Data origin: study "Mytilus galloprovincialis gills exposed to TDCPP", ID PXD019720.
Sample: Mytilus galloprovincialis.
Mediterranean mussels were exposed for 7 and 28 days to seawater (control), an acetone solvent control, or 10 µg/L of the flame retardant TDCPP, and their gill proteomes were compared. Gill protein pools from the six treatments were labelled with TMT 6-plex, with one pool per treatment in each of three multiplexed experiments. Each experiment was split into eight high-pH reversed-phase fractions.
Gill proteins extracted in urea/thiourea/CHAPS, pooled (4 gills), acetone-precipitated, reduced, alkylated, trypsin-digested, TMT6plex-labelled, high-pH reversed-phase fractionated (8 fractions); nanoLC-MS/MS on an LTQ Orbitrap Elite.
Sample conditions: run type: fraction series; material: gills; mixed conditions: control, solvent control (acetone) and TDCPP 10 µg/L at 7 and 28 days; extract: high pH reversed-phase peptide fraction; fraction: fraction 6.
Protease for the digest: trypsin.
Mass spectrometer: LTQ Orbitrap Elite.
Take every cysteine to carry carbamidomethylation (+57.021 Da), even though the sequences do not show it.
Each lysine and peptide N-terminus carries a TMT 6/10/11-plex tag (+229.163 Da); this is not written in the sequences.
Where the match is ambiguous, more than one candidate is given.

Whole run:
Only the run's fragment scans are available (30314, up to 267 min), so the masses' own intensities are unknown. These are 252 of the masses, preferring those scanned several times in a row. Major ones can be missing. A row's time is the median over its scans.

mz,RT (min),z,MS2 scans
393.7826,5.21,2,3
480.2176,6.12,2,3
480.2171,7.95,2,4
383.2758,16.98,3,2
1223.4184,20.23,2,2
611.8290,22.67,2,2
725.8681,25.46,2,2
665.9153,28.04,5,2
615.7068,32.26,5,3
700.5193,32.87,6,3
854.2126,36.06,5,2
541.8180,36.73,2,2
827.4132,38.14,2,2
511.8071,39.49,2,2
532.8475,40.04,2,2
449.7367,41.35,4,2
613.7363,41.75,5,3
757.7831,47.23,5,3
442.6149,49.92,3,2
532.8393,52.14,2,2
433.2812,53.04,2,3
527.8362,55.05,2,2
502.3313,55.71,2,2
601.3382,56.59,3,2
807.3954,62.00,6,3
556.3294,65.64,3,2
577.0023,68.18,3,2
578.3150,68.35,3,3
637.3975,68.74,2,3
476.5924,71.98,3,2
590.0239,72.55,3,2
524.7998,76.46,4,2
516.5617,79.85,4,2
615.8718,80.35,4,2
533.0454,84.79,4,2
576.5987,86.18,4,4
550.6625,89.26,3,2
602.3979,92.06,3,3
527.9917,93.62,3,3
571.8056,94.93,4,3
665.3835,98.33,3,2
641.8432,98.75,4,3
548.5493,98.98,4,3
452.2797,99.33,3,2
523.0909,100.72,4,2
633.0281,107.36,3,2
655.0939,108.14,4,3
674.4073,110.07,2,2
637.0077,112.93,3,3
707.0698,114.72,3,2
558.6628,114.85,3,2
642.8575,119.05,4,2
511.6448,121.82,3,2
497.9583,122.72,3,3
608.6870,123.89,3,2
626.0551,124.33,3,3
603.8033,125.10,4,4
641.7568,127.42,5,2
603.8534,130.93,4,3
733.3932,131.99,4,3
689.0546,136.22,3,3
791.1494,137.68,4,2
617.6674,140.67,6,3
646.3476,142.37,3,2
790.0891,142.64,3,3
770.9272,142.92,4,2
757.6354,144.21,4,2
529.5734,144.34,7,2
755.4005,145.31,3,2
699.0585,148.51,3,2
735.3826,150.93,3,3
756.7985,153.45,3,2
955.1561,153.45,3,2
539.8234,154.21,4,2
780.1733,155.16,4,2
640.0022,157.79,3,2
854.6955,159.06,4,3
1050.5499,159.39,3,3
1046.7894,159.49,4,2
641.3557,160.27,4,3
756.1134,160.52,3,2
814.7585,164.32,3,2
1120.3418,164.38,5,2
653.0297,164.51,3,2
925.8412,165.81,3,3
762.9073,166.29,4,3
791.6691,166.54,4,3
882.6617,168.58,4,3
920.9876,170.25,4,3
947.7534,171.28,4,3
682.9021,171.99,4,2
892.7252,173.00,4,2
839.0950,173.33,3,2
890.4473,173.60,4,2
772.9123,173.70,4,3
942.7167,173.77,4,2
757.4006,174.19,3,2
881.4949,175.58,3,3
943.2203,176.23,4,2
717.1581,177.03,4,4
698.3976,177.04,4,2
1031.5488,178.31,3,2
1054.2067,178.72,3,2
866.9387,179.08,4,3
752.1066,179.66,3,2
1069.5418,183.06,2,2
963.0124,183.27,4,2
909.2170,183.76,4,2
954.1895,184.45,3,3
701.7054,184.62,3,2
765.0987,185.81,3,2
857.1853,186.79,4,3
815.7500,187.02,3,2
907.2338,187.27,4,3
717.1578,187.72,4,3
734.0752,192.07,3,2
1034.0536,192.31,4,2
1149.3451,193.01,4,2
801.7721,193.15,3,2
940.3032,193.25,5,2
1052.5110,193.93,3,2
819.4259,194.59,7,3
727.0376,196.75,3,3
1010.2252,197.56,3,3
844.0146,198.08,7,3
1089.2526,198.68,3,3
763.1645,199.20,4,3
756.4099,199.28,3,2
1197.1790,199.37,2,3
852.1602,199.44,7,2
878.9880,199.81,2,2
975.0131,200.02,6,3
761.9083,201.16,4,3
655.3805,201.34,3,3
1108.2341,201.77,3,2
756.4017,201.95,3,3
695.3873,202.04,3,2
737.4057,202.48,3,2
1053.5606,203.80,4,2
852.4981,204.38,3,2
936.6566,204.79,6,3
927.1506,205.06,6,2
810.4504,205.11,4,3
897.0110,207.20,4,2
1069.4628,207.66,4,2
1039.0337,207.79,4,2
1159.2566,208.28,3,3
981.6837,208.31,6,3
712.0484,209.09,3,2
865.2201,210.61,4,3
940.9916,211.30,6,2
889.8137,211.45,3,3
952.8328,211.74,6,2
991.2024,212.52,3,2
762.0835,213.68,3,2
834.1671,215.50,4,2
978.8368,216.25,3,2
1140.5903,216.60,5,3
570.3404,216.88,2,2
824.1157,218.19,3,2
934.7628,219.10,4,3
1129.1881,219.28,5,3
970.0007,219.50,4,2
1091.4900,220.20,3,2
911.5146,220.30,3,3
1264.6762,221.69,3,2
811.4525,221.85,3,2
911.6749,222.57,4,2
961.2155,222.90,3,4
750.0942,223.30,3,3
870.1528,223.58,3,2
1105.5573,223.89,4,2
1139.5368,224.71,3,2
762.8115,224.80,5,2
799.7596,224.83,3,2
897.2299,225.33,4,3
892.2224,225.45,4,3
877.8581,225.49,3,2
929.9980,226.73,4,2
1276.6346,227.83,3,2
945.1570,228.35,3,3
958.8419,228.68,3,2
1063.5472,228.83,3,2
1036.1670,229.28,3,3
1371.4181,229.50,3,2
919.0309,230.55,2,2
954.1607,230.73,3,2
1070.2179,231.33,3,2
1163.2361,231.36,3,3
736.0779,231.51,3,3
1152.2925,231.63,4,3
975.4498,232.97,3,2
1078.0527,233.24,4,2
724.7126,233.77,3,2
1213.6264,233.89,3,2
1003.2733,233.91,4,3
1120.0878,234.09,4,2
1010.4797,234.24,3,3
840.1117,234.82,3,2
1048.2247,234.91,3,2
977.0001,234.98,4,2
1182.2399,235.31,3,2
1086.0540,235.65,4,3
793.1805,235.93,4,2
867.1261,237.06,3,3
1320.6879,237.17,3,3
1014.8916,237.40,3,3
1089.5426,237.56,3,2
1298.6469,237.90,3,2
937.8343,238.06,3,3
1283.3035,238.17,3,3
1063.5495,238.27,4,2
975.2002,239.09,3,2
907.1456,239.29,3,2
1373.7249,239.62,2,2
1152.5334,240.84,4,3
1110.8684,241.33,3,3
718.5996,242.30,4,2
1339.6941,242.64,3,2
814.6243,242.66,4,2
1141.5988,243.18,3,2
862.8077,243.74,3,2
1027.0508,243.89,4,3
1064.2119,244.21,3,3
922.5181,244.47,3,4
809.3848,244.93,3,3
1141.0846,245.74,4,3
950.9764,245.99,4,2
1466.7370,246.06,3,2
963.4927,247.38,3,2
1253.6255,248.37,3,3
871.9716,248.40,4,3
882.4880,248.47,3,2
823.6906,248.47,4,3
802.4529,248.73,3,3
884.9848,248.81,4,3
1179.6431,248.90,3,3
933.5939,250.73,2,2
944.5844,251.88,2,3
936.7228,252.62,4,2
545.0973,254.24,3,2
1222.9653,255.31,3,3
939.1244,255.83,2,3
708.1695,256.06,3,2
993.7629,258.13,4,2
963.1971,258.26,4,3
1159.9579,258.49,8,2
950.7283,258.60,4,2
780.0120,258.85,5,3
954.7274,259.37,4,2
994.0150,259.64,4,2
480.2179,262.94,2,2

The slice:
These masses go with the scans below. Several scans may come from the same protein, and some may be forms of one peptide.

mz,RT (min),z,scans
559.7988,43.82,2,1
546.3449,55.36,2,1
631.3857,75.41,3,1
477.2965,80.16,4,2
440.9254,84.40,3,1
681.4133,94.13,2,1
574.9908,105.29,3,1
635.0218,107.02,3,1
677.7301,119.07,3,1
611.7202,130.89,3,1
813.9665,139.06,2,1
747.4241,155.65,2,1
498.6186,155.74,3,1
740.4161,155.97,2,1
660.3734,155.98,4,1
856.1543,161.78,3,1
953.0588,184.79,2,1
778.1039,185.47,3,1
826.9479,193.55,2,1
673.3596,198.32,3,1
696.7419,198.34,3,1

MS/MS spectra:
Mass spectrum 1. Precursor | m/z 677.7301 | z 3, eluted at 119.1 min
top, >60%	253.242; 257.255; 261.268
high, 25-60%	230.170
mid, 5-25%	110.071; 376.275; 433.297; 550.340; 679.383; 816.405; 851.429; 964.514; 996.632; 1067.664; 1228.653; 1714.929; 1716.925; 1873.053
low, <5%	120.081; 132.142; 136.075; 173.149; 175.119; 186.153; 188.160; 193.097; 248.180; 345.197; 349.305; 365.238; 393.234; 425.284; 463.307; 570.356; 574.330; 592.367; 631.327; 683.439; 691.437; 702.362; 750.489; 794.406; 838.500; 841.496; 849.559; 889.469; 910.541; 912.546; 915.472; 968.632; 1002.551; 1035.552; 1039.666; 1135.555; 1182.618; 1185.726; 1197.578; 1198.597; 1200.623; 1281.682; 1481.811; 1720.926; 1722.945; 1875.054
Match: YKVFAIGDESSK (0.99)
Fragment matches: y1 376.275, y2 463.307, y3 550.340, y4 679.383, y5 794.406, y6 851.429, y7 964.514, y8 1035.552, y9 1182.618, y10 1281.682, b1 393.234, b2 750.489, b3 849.559, b3^2+ 425.284, b4 996.632, b5 1067.664, a1 365.238, a4 968.632, a5 1039.666, F immonium 120.081, Y immonium 136.075, intact tag 230.170

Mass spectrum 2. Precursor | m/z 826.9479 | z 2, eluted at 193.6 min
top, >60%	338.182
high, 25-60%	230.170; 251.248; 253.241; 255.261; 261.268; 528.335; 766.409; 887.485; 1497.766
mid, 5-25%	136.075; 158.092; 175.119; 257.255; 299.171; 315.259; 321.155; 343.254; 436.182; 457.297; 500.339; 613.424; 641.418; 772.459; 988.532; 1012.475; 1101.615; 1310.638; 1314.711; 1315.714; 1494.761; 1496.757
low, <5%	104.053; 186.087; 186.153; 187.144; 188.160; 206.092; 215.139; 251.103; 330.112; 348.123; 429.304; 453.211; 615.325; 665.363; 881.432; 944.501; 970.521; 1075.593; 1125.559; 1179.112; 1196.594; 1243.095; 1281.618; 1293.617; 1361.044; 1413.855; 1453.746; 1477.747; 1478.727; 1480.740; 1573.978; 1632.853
Match: INAIMDTLVDYR (0.99)
Fragment matches: y1 175.119, y2 338.182, y3 453.211, y5 665.363, y6 766.409, y7 881.432, y8 1012.475, y9 1125.559, y10 1196.594, y11 1310.638, b1 343.254, b2 457.297, b3 528.335, b4 641.418, b5 772.459, b6 887.485, b7 988.532, b8 1101.615, b10 1315.714, y1-NH3 158.092, y2-NH3 321.155, y3-NH3 436.182, y11-NH3 1293.617, b7-H2O 970.521, a1 315.259, a2 429.304, a3 500.339, a4 613.424, int. NA 186.087, int. TL-CO 187.144, int. TL 215.139, int. NAI 299.171, int. MDT-H2O 330.112, int. MDT 348.123, M immonium 104.053, Y immonium 136.075, intact tag 230.170

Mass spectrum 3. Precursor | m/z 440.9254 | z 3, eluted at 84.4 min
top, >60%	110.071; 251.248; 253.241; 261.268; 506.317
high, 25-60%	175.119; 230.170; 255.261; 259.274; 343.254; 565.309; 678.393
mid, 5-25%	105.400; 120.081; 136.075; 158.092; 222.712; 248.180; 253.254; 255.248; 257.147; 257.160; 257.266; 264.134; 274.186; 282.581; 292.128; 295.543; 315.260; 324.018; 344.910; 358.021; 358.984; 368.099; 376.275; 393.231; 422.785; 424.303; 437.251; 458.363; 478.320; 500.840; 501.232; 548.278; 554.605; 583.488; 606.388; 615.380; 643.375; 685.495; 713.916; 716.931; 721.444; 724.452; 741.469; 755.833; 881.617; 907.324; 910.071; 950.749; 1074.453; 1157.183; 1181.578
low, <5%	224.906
Match: IYHIQYVR (0.99)
Fragment matches: y1 175.119, y2 274.186, y3 437.251, y4 565.309, y5 678.393, b1 343.254, b2 506.317, b3 643.375, y1-NH3 158.092, y2-NH3 257.160, y4-NH3 548.278, a1 315.260, a2 478.320, a3 615.380, H immonium 110.071, Y immonium 136.075, intact tag 230.170

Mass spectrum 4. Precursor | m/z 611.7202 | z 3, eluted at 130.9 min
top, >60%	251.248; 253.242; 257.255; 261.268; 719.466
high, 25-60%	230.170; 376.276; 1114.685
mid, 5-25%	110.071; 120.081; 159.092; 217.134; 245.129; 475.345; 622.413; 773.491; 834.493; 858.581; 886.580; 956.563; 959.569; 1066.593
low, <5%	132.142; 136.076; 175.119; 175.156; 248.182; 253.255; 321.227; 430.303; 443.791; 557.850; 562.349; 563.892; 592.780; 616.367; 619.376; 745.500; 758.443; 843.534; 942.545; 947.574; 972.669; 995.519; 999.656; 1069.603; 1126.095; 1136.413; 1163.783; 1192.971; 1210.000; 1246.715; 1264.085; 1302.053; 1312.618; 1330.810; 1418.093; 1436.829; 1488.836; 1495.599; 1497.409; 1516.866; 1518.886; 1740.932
Match: KGEIIDPFVK (0.99)
Fragment matches: y1 376.276, y2 475.345, y3 622.413, y4 719.466, y5 834.493, y6 947.574, y9 1246.715, b3 773.491, b4 886.580, b4^2+ 443.791, b5 999.656, b6 1114.685, b6^2+ 557.850, a3 745.500, a4 858.581, F immonium 120.081, intact tag 230.170

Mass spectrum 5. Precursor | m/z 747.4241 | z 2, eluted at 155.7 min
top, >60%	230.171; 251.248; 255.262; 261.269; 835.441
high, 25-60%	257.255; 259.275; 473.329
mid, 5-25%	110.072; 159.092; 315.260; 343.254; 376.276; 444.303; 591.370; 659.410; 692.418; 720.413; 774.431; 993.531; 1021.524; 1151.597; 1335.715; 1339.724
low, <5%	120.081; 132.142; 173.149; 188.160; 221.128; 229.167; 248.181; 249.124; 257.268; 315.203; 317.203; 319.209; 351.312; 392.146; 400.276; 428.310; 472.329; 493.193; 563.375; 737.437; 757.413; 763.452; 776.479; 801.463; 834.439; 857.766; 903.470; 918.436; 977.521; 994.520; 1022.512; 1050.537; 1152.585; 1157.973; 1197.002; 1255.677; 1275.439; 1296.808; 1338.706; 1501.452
Match: ITFEDWPK (0.99)
Fragment matches: y1 376.276, y2 473.329, y3 659.410, y4 774.431, y5 903.470, y6 1050.537, y7 1151.597, b1 343.254, b2 444.303, b3 591.370, b4 720.413, b5 835.441, b6 1021.524, y4-NH3 757.413, a1 315.260, a3 563.375, a4 692.418, a6 993.531, int. FED 392.146, int. TFED 493.193, F immonium 120.081, W immonium 159.092, intact tag 230.171

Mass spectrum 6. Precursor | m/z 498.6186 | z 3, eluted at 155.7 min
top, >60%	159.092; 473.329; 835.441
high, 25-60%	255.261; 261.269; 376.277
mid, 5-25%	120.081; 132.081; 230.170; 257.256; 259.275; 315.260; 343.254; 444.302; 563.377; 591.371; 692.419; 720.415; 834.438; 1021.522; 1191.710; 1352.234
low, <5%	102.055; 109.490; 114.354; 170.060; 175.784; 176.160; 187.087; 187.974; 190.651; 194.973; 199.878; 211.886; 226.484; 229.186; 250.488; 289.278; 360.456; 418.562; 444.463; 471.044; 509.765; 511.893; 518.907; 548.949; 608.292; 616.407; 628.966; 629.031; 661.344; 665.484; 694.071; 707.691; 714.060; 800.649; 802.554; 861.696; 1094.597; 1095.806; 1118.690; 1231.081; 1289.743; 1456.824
The same neutral mass as scan 5, in a different charge state and at about the same time. Shared peaks include that scan's b1, b2, b3, b4, b5, b6, y1 and y2.
Match: ITFEDWPK (0.99)
Fragment matches: y1 376.277, y2 473.329, b1 343.254, b2 444.302, b3 591.371, b4 720.415, b5 835.441, b6 1021.522, a1 315.260, a3 563.377, a4 692.419, E immonium 102.055, F immonium 120.081, W immonium 159.092, intact tag 230.170

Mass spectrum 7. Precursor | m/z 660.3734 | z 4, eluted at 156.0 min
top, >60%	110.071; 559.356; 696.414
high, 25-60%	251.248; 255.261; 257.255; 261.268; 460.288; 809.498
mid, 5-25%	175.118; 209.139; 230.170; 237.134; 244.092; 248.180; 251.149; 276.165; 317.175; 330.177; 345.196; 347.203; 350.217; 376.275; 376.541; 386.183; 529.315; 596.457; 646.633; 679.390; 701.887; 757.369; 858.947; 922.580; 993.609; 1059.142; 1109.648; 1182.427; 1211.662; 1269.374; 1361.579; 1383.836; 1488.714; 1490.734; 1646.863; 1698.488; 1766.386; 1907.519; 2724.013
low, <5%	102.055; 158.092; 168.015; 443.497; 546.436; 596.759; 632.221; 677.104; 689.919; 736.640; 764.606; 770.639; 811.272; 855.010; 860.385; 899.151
Match: DALKGWGTNEDAIIHVIATR (0.99)
Fragment matches: y1 175.118, y2 276.165, y3 347.203, y4 460.288, y5 559.356, y6 696.414, y7 809.498, y8 922.580, y9 993.609, b1 345.196, b3 529.315, b12^2+ 858.947, y1-NH3 158.092, y3-NH3 330.177, y6-NH3 679.390, int. HV-CO 209.139, int. HV 237.134, int. NE 244.092, int. IH 251.149, int. IHV 350.217, E immonium 102.055, H immonium 110.071, intact tag 230.170

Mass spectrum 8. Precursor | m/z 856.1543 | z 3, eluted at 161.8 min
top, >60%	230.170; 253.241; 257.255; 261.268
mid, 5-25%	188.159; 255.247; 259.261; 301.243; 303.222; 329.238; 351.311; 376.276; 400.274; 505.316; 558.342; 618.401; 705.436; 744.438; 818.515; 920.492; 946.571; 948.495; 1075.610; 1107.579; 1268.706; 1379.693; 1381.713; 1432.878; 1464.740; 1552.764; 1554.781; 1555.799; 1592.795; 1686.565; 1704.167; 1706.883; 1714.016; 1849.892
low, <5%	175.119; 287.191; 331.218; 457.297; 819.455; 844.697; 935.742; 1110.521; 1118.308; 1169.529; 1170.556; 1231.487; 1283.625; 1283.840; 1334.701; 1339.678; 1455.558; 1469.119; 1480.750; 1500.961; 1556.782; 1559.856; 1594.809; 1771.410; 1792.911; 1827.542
Match: VAGTFNEWKEQISLEK (0.99)
Fragment matches: y1 376.276, y2 505.316, y3 618.401, y4 705.436, y5 818.515, y6 946.571, y7 1075.610, y8 1432.878, b1 329.238, b2 400.274, b3 457.297, b4 558.342, b6 819.455, b7 948.495, a1 301.243, intact tag 230.170

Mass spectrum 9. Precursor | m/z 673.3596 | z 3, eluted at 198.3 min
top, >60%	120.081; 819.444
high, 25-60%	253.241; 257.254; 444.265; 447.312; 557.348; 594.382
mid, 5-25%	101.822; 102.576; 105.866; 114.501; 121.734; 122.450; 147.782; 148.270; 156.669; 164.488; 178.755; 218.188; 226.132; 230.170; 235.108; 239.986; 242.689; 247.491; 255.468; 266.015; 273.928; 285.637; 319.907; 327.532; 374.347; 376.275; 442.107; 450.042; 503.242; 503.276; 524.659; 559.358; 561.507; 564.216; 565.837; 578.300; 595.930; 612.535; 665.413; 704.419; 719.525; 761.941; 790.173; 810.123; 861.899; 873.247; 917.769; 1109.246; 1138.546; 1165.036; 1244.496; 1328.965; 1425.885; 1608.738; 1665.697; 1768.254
Match: VDLFDFDGNTAFAK (0.99)
Fragment matches: y1 376.275, y2 447.312, y3 594.382, y4 665.413, b2 444.265, b3 557.348, b4 704.419, b5 819.444, F immonium 120.081, intact tag 230.170

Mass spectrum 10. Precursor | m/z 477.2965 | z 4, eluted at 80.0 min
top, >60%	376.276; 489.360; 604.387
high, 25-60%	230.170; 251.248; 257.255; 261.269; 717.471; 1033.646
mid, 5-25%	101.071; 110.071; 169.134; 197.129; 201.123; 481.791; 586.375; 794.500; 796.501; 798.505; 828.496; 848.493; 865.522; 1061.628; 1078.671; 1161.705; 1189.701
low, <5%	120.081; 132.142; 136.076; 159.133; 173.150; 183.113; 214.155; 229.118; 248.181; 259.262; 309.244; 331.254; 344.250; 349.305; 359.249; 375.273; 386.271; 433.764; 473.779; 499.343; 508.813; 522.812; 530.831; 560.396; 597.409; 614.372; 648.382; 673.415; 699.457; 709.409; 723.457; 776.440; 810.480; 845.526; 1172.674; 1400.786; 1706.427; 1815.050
Match: RPRPEPVQLDLK (0.99)
Fragment matches: y1 376.276, y2 489.360, y3 604.387, y4 717.471, y5 845.526, b1 386.271, b5 865.522, b6^2+ 481.791, b8 1189.701, b10^2+ 709.409, y1-NH3 359.249, y3-H2O 586.375, y4-H2O 699.457, y5-NH3 828.496, b5-NH3 848.493, b7-NH3^2+ 522.812, b8-NH3 1172.674, b10-NH3 1400.786, a8 1161.705, int. PV-CO 169.134, int. PV 197.129, int. LD-CO 201.123, int. LD 229.118, Q immonium 101.071, intact tag 230.170

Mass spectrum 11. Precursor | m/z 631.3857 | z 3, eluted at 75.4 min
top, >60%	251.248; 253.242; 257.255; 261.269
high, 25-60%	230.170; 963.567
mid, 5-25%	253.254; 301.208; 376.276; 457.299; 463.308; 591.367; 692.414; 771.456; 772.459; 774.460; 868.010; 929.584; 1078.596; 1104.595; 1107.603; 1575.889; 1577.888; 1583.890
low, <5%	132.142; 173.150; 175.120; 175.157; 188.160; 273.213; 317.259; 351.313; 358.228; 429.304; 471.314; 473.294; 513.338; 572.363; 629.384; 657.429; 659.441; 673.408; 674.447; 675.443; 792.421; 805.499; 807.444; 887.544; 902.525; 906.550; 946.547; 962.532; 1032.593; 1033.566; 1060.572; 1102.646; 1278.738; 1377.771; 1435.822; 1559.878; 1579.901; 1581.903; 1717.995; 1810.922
Match: AGVKN[Deamidated]GTLTQSK (0.99)
Fragment matches: y1 376.276, y2 463.308, y3 591.367, y4 692.414, y5 805.499, y6 906.550, y7 963.567, y8 1078.596, b1 301.208, b2 358.228, b3 457.299, b5 929.584, y7-NH3 946.547, a1 273.213, a3 429.304, int. VKN[Deamidated] 572.363, int. GVKN[Deamidated] 629.384, intact tag 230.170

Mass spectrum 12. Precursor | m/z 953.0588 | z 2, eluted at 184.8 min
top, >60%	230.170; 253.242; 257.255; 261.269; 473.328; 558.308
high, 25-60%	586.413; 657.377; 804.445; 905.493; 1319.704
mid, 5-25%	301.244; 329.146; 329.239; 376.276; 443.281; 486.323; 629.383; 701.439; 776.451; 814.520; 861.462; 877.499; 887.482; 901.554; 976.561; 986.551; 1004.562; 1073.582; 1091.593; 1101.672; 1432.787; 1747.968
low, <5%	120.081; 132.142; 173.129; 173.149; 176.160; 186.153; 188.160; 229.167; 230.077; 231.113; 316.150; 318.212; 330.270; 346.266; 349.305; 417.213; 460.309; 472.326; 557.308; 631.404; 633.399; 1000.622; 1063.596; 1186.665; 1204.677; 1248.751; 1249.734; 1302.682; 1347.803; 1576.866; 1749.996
Match: VNDVFTVSIDLPK (0.99)
Fragment matches: y1 376.276, y2 473.328, y3 586.413, y4 701.439, y5 814.520, y6 901.554, y7 1000.622, y8 1101.672, y9 1248.751, y10 1347.803, y12 1576.866, b1 329.239, b2 443.281, b3 558.308, b4 657.377, b5 804.445, b6 905.493, b7 1004.562, b8 1091.593, b9 1204.677, b10 1319.704, b11 1432.787, b6-H2O 887.482, b7-H2O 986.551, b8-H2O 1073.582, b9-H2O 1186.665, b10-NH3 1302.682, a1 301.244, a4 629.383, a5 776.451, a6 877.499, a7 976.561, a8 1063.596, int. ND 230.077, int. SID 316.150, int. NDV 329.146, F immonium 120.081, intact tag 230.170

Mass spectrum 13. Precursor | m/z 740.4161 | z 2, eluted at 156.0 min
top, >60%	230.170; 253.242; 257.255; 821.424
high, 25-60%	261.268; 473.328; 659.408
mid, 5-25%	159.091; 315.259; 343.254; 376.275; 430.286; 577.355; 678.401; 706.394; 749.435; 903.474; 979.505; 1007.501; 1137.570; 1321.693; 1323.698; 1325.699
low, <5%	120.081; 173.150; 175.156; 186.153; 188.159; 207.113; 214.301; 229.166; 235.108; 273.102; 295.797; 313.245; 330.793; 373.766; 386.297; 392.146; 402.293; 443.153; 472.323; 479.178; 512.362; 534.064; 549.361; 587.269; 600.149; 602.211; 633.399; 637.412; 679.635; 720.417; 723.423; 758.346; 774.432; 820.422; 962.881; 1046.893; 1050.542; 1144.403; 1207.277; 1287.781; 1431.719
Match: ISFEDWPK (0.99)
Fragment matches: y1 376.275, y2 473.328, y3 659.408, y4 774.432, y5 903.474, y6 1050.542, y7 1137.570, b1 343.254, b2 430.286, b3 577.355, b4 706.394, b5 821.424, b6 1007.501, a1 315.259, a2 402.293, a3 549.361, a4 678.401, a6 979.505, int. SF-CO 207.113, int. SF 235.108, int. FED 392.146, int. SFED 479.178, F immonium 120.081, W immonium 159.091, intact tag 230.170

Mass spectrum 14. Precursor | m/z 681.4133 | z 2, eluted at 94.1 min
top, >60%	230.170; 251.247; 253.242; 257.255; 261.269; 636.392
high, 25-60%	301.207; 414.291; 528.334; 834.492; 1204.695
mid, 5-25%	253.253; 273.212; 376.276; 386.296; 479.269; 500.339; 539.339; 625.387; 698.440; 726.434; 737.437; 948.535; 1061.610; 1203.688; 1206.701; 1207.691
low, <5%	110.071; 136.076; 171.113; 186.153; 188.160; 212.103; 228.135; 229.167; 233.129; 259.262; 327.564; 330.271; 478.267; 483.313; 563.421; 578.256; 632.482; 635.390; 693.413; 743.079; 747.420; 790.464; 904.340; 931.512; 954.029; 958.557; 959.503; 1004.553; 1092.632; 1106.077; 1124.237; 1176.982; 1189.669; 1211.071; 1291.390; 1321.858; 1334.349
Match: ALNPTPYK (0.99)
Fragment matches: y1 376.276, y2 539.339, y3 636.392, y4 737.437, y5 834.492, y6 948.535, y7 1061.610, b1 301.207, b2 414.291, b3 528.334, b4 625.387, b5 726.434, y6-NH3 931.512, a1 273.212, a2 386.296, a3 500.339, a5 698.440, int. NP 212.103, int. LN 228.135, Y immonium 136.076, intact tag 230.170

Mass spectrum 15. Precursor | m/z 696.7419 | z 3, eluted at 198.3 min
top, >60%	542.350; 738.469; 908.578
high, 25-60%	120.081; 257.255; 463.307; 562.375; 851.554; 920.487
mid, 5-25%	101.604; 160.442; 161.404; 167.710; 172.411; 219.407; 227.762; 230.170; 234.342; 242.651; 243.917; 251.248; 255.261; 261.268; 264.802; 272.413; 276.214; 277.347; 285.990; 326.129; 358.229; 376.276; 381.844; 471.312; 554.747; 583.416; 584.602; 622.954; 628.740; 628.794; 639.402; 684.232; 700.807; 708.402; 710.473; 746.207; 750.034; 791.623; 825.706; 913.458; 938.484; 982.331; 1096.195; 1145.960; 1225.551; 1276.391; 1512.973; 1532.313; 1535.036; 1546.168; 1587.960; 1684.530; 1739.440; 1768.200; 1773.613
Match: QLAPVLGFLDDQVSK (0.99)
Fragment matches: y1 376.276, y2 463.307, y3 562.375, y6 920.487, b1 358.229, b2 471.312, b3 542.350, b4 639.402, b5 738.469, b6 851.554, b7 908.578, a5 710.473, F immonium 120.081, intact tag 230.170

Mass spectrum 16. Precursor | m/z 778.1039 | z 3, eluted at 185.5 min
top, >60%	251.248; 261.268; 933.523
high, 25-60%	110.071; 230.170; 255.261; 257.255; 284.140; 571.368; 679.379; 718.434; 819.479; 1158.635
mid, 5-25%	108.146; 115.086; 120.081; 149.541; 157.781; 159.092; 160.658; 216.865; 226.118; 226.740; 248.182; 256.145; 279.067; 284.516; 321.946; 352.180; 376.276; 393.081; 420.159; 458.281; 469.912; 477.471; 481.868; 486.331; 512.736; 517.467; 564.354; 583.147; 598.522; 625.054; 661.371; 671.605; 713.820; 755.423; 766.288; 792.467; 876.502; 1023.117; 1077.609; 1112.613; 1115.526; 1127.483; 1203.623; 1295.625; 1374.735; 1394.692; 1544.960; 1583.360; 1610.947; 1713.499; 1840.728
Match: EVIFTGGPQPWVLDTSK (0.99)
Fragment matches: y1 376.276, y3 564.354, y4 679.379, y5 792.467, y7 1077.609, b2 458.281, b3 571.368, b4 718.434, b5 819.479, b6 876.502, b7 933.523, b9 1158.635, y4-H2O 661.371, F immonium 120.081, W immonium 159.092, intact tag 230.170

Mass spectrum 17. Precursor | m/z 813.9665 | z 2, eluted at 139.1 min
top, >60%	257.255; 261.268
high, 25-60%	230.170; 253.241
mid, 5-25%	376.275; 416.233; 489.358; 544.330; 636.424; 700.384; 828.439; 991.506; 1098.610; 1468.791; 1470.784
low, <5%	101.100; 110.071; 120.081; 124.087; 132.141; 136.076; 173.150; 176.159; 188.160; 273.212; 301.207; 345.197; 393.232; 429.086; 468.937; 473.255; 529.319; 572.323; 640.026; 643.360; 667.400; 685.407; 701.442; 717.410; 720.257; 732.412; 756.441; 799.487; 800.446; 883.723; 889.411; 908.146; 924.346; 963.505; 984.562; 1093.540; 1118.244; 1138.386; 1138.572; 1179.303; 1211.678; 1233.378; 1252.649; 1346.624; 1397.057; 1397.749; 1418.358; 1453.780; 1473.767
Match: ADLNGQYFLK (0.99)
Fragment matches: y1 376.275, y2 489.358, y3 636.424, y4 799.487, y6 984.562, y7 1098.610, b1 301.207, b2 416.233, b3 529.319, b4 643.360, b5 700.384, b6 828.439, b7 991.506, b8 1138.572, a1 273.212, a6 800.446, a7 963.505, F immonium 120.081, Y immonium 136.076, intact tag 230.170

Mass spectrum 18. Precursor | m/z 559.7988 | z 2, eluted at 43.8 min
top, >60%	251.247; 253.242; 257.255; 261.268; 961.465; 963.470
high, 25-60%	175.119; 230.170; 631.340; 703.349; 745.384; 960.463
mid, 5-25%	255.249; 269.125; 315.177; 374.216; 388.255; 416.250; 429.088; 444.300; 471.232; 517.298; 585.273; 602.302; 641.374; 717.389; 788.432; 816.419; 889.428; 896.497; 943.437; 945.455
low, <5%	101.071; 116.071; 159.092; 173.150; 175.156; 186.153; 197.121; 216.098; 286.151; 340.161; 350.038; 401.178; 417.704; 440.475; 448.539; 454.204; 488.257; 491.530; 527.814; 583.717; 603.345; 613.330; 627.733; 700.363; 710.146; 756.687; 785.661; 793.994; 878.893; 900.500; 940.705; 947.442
Match: WTNNAQR (0.99)
Fragment matches: y1 175.119, y3 374.216, y4 488.257, y5 602.302, y6 703.349, b1 416.250, b2 517.298, b3 631.340, b4 745.384, b5 816.419, y2-NH3 286.151, y4-NH3 471.232, y5-NH3 585.273, b3-H2O 613.330, a1 388.255, a3 603.345, a4 717.389, int. TNNA 401.178, Q immonium 101.071, W immonium 159.092, intact tag 230.170

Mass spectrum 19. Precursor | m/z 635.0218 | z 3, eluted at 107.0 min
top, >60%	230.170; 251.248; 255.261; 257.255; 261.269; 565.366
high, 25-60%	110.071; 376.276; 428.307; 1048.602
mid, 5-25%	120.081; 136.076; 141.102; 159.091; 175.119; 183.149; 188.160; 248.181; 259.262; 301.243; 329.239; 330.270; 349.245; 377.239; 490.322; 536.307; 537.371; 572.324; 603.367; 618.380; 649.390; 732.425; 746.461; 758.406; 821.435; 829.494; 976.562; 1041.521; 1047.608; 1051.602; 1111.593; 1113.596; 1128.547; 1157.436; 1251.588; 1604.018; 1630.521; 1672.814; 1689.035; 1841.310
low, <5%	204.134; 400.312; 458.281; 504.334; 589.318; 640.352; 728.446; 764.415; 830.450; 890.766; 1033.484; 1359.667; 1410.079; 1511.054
Match: VVHPLSGYGDICK (0.99)
Fragment matches: y1 376.276, y2 536.307, y3 649.390, y4 764.415, y5 821.435, y7 1041.521, y8 1128.547, b1 329.239, b2 428.307, b3 565.366, a1 301.243, a2 400.312, a3 537.371, H immonium 110.071, Y immonium 136.076, intact tag 230.170

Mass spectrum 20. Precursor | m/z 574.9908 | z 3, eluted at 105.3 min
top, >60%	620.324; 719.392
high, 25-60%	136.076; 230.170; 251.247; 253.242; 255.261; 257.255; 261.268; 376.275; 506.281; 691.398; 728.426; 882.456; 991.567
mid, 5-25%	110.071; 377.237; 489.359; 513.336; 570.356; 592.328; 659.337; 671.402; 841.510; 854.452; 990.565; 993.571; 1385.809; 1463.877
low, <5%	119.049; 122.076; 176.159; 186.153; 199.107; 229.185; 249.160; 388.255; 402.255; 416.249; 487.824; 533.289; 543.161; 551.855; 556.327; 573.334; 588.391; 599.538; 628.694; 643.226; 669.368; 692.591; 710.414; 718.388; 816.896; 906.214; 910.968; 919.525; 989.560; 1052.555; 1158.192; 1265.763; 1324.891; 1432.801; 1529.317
Match: FENVYIGTGHK (0.99)
Fragment matches: y1 376.275, y2 513.336, y3 570.356, y4 671.402, y5 728.426, y6 841.510, b1 377.237, b2 506.281, b3 620.324, b4 719.392, b5 882.456, b7 1052.555, y5-H2O 710.414, a3 592.328, a4 691.398, H immonium 110.071, Y immonium 136.076, intact tag 230.170

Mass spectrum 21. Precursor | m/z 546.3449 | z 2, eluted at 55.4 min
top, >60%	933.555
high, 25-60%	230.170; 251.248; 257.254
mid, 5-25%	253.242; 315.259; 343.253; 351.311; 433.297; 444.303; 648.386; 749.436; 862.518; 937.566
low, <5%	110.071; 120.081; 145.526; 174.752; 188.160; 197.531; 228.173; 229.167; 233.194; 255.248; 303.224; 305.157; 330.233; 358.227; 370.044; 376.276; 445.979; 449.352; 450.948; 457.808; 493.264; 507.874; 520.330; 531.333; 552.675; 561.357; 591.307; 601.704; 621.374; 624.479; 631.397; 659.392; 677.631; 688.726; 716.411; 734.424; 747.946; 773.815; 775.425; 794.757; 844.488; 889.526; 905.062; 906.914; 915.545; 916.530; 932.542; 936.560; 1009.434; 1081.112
Match: LTAGSGK (0.90)
Fragment matches: y1 376.276, y2 433.297, y3 520.330, y5 648.386, y6 749.436, b1 343.253, b2 444.303, b5 659.392, b6 716.411, a1 315.259, a5 631.397, intact tag 230.170

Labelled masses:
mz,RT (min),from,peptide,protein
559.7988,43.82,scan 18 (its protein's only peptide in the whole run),WTNNAQR,Golgi phosphoprotein 3 (A0A8B6F603) (rests on one peptide)
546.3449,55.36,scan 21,LTAGSGK,Aldehyde dehydrogenase (NAD+) (A0A8B6EPI5)
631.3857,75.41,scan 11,AGVKN[Deamidated]GTLTQSK,Histone H1/5 (A0A8B6ETA9)
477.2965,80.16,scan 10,RPRPEPVQLDLK,Aldehyde dehydrogenase (NAD+) (A0A8B6EPI5)
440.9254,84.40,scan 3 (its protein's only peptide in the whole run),IYHIQYVR,Uncharacterized protein (A0A8B6GW18) (rests on one peptide)
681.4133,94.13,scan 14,ALNPTPYK,Nicotinate phosphoribosyltransferase (A0A8B6D3L1)
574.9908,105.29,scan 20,FENVYIGTGHK,Radial spoke head protein 4A (A0A8B6FT60)
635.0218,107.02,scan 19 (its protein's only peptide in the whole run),VVHPLSGYGDICK,Uncharacterized protein (A0A8B6BF02) (rests on one peptide)
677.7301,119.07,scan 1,YKVFAIGDESSK,Fibrinogen-related protein (E5KXF1)
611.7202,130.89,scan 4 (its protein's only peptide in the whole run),KGEIIDPFVK,Phosphoinositide phospholipase C (A0A8B6FRC2) (rests on one peptide)
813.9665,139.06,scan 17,ADLNGQYFLK,Fibrinogen-related protein (E5KXF1)
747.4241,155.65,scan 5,ITFEDWPK,Glutathione S-transferase sigma 2 (J7IEQ6)
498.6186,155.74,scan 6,ITFEDWPK,Glutathione S-transferase sigma 2 (J7IEQ6)
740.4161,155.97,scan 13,ISFEDWPK,a variant or close relative of Glutathione S-transferase sigma 2 (J7IEQ6)
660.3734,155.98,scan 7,DALKGWGTNEDAIIHVIATR,Annexin (A0A8B6D3G0)
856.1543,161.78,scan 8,VAGTFNEWKEQISLEK,5'-AMP-activated protein kinase subunit beta-1 (A0A8B6BQ82)
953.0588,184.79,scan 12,VNDVFTVSIDLPK,5'-AMP-activated protein kinase subunit beta-1 (A0A8B6BQ82)
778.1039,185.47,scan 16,EVIFTGGPQPWVLDTSK,Nuclear pore complex protein Nup210 (A0A8B6F7I0)
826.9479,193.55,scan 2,INAIMDTLVDYR,Glutathione S-transferase sigma 2 (J7IEQ6)
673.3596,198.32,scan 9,VDLFDFDGNTAFAK,Fibrinogen-related protein (E5KXF1)
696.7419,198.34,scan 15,QLAPVLGFLDDQVSK,Nicotinate phosphoribosyltransferase (A0A8B6D3L1)

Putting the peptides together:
- Scans 1, 9 and 17: 3 peptides of Fibrinogen-related protein (FREP_G1.8, E5KXF1). These scans cover residues 143-168 and 222-231 of its 262 residues.
- Scans 2, 5, 6 and 13: 3 peptides of Glutathione S-transferase sigma 2 (J7IEQ6) or of its close relatives.
- Scans 8 and 12: 2 peptides of 5'-AMP-activated protein kinase subunit beta-1 (MGAL_10B085667, A0A8B6BQ82). These scans cover residues 283-311 of its 347 residues.
- Scans 10 and 21: 2 peptides of Aldehyde dehydrogenase (NAD+) (MGAL_10B059249, A0A8B6EPI5). These scans cover residues 266-272 and 501-512 of its 825 residues.
- Scans 14 and 15: 2 peptides of Nicotinate phosphoribosyltransferase (MGAL_10B028760, A0A8B6D3L1). These scans cover residues 258-272 and 518-525 of its 550 residues.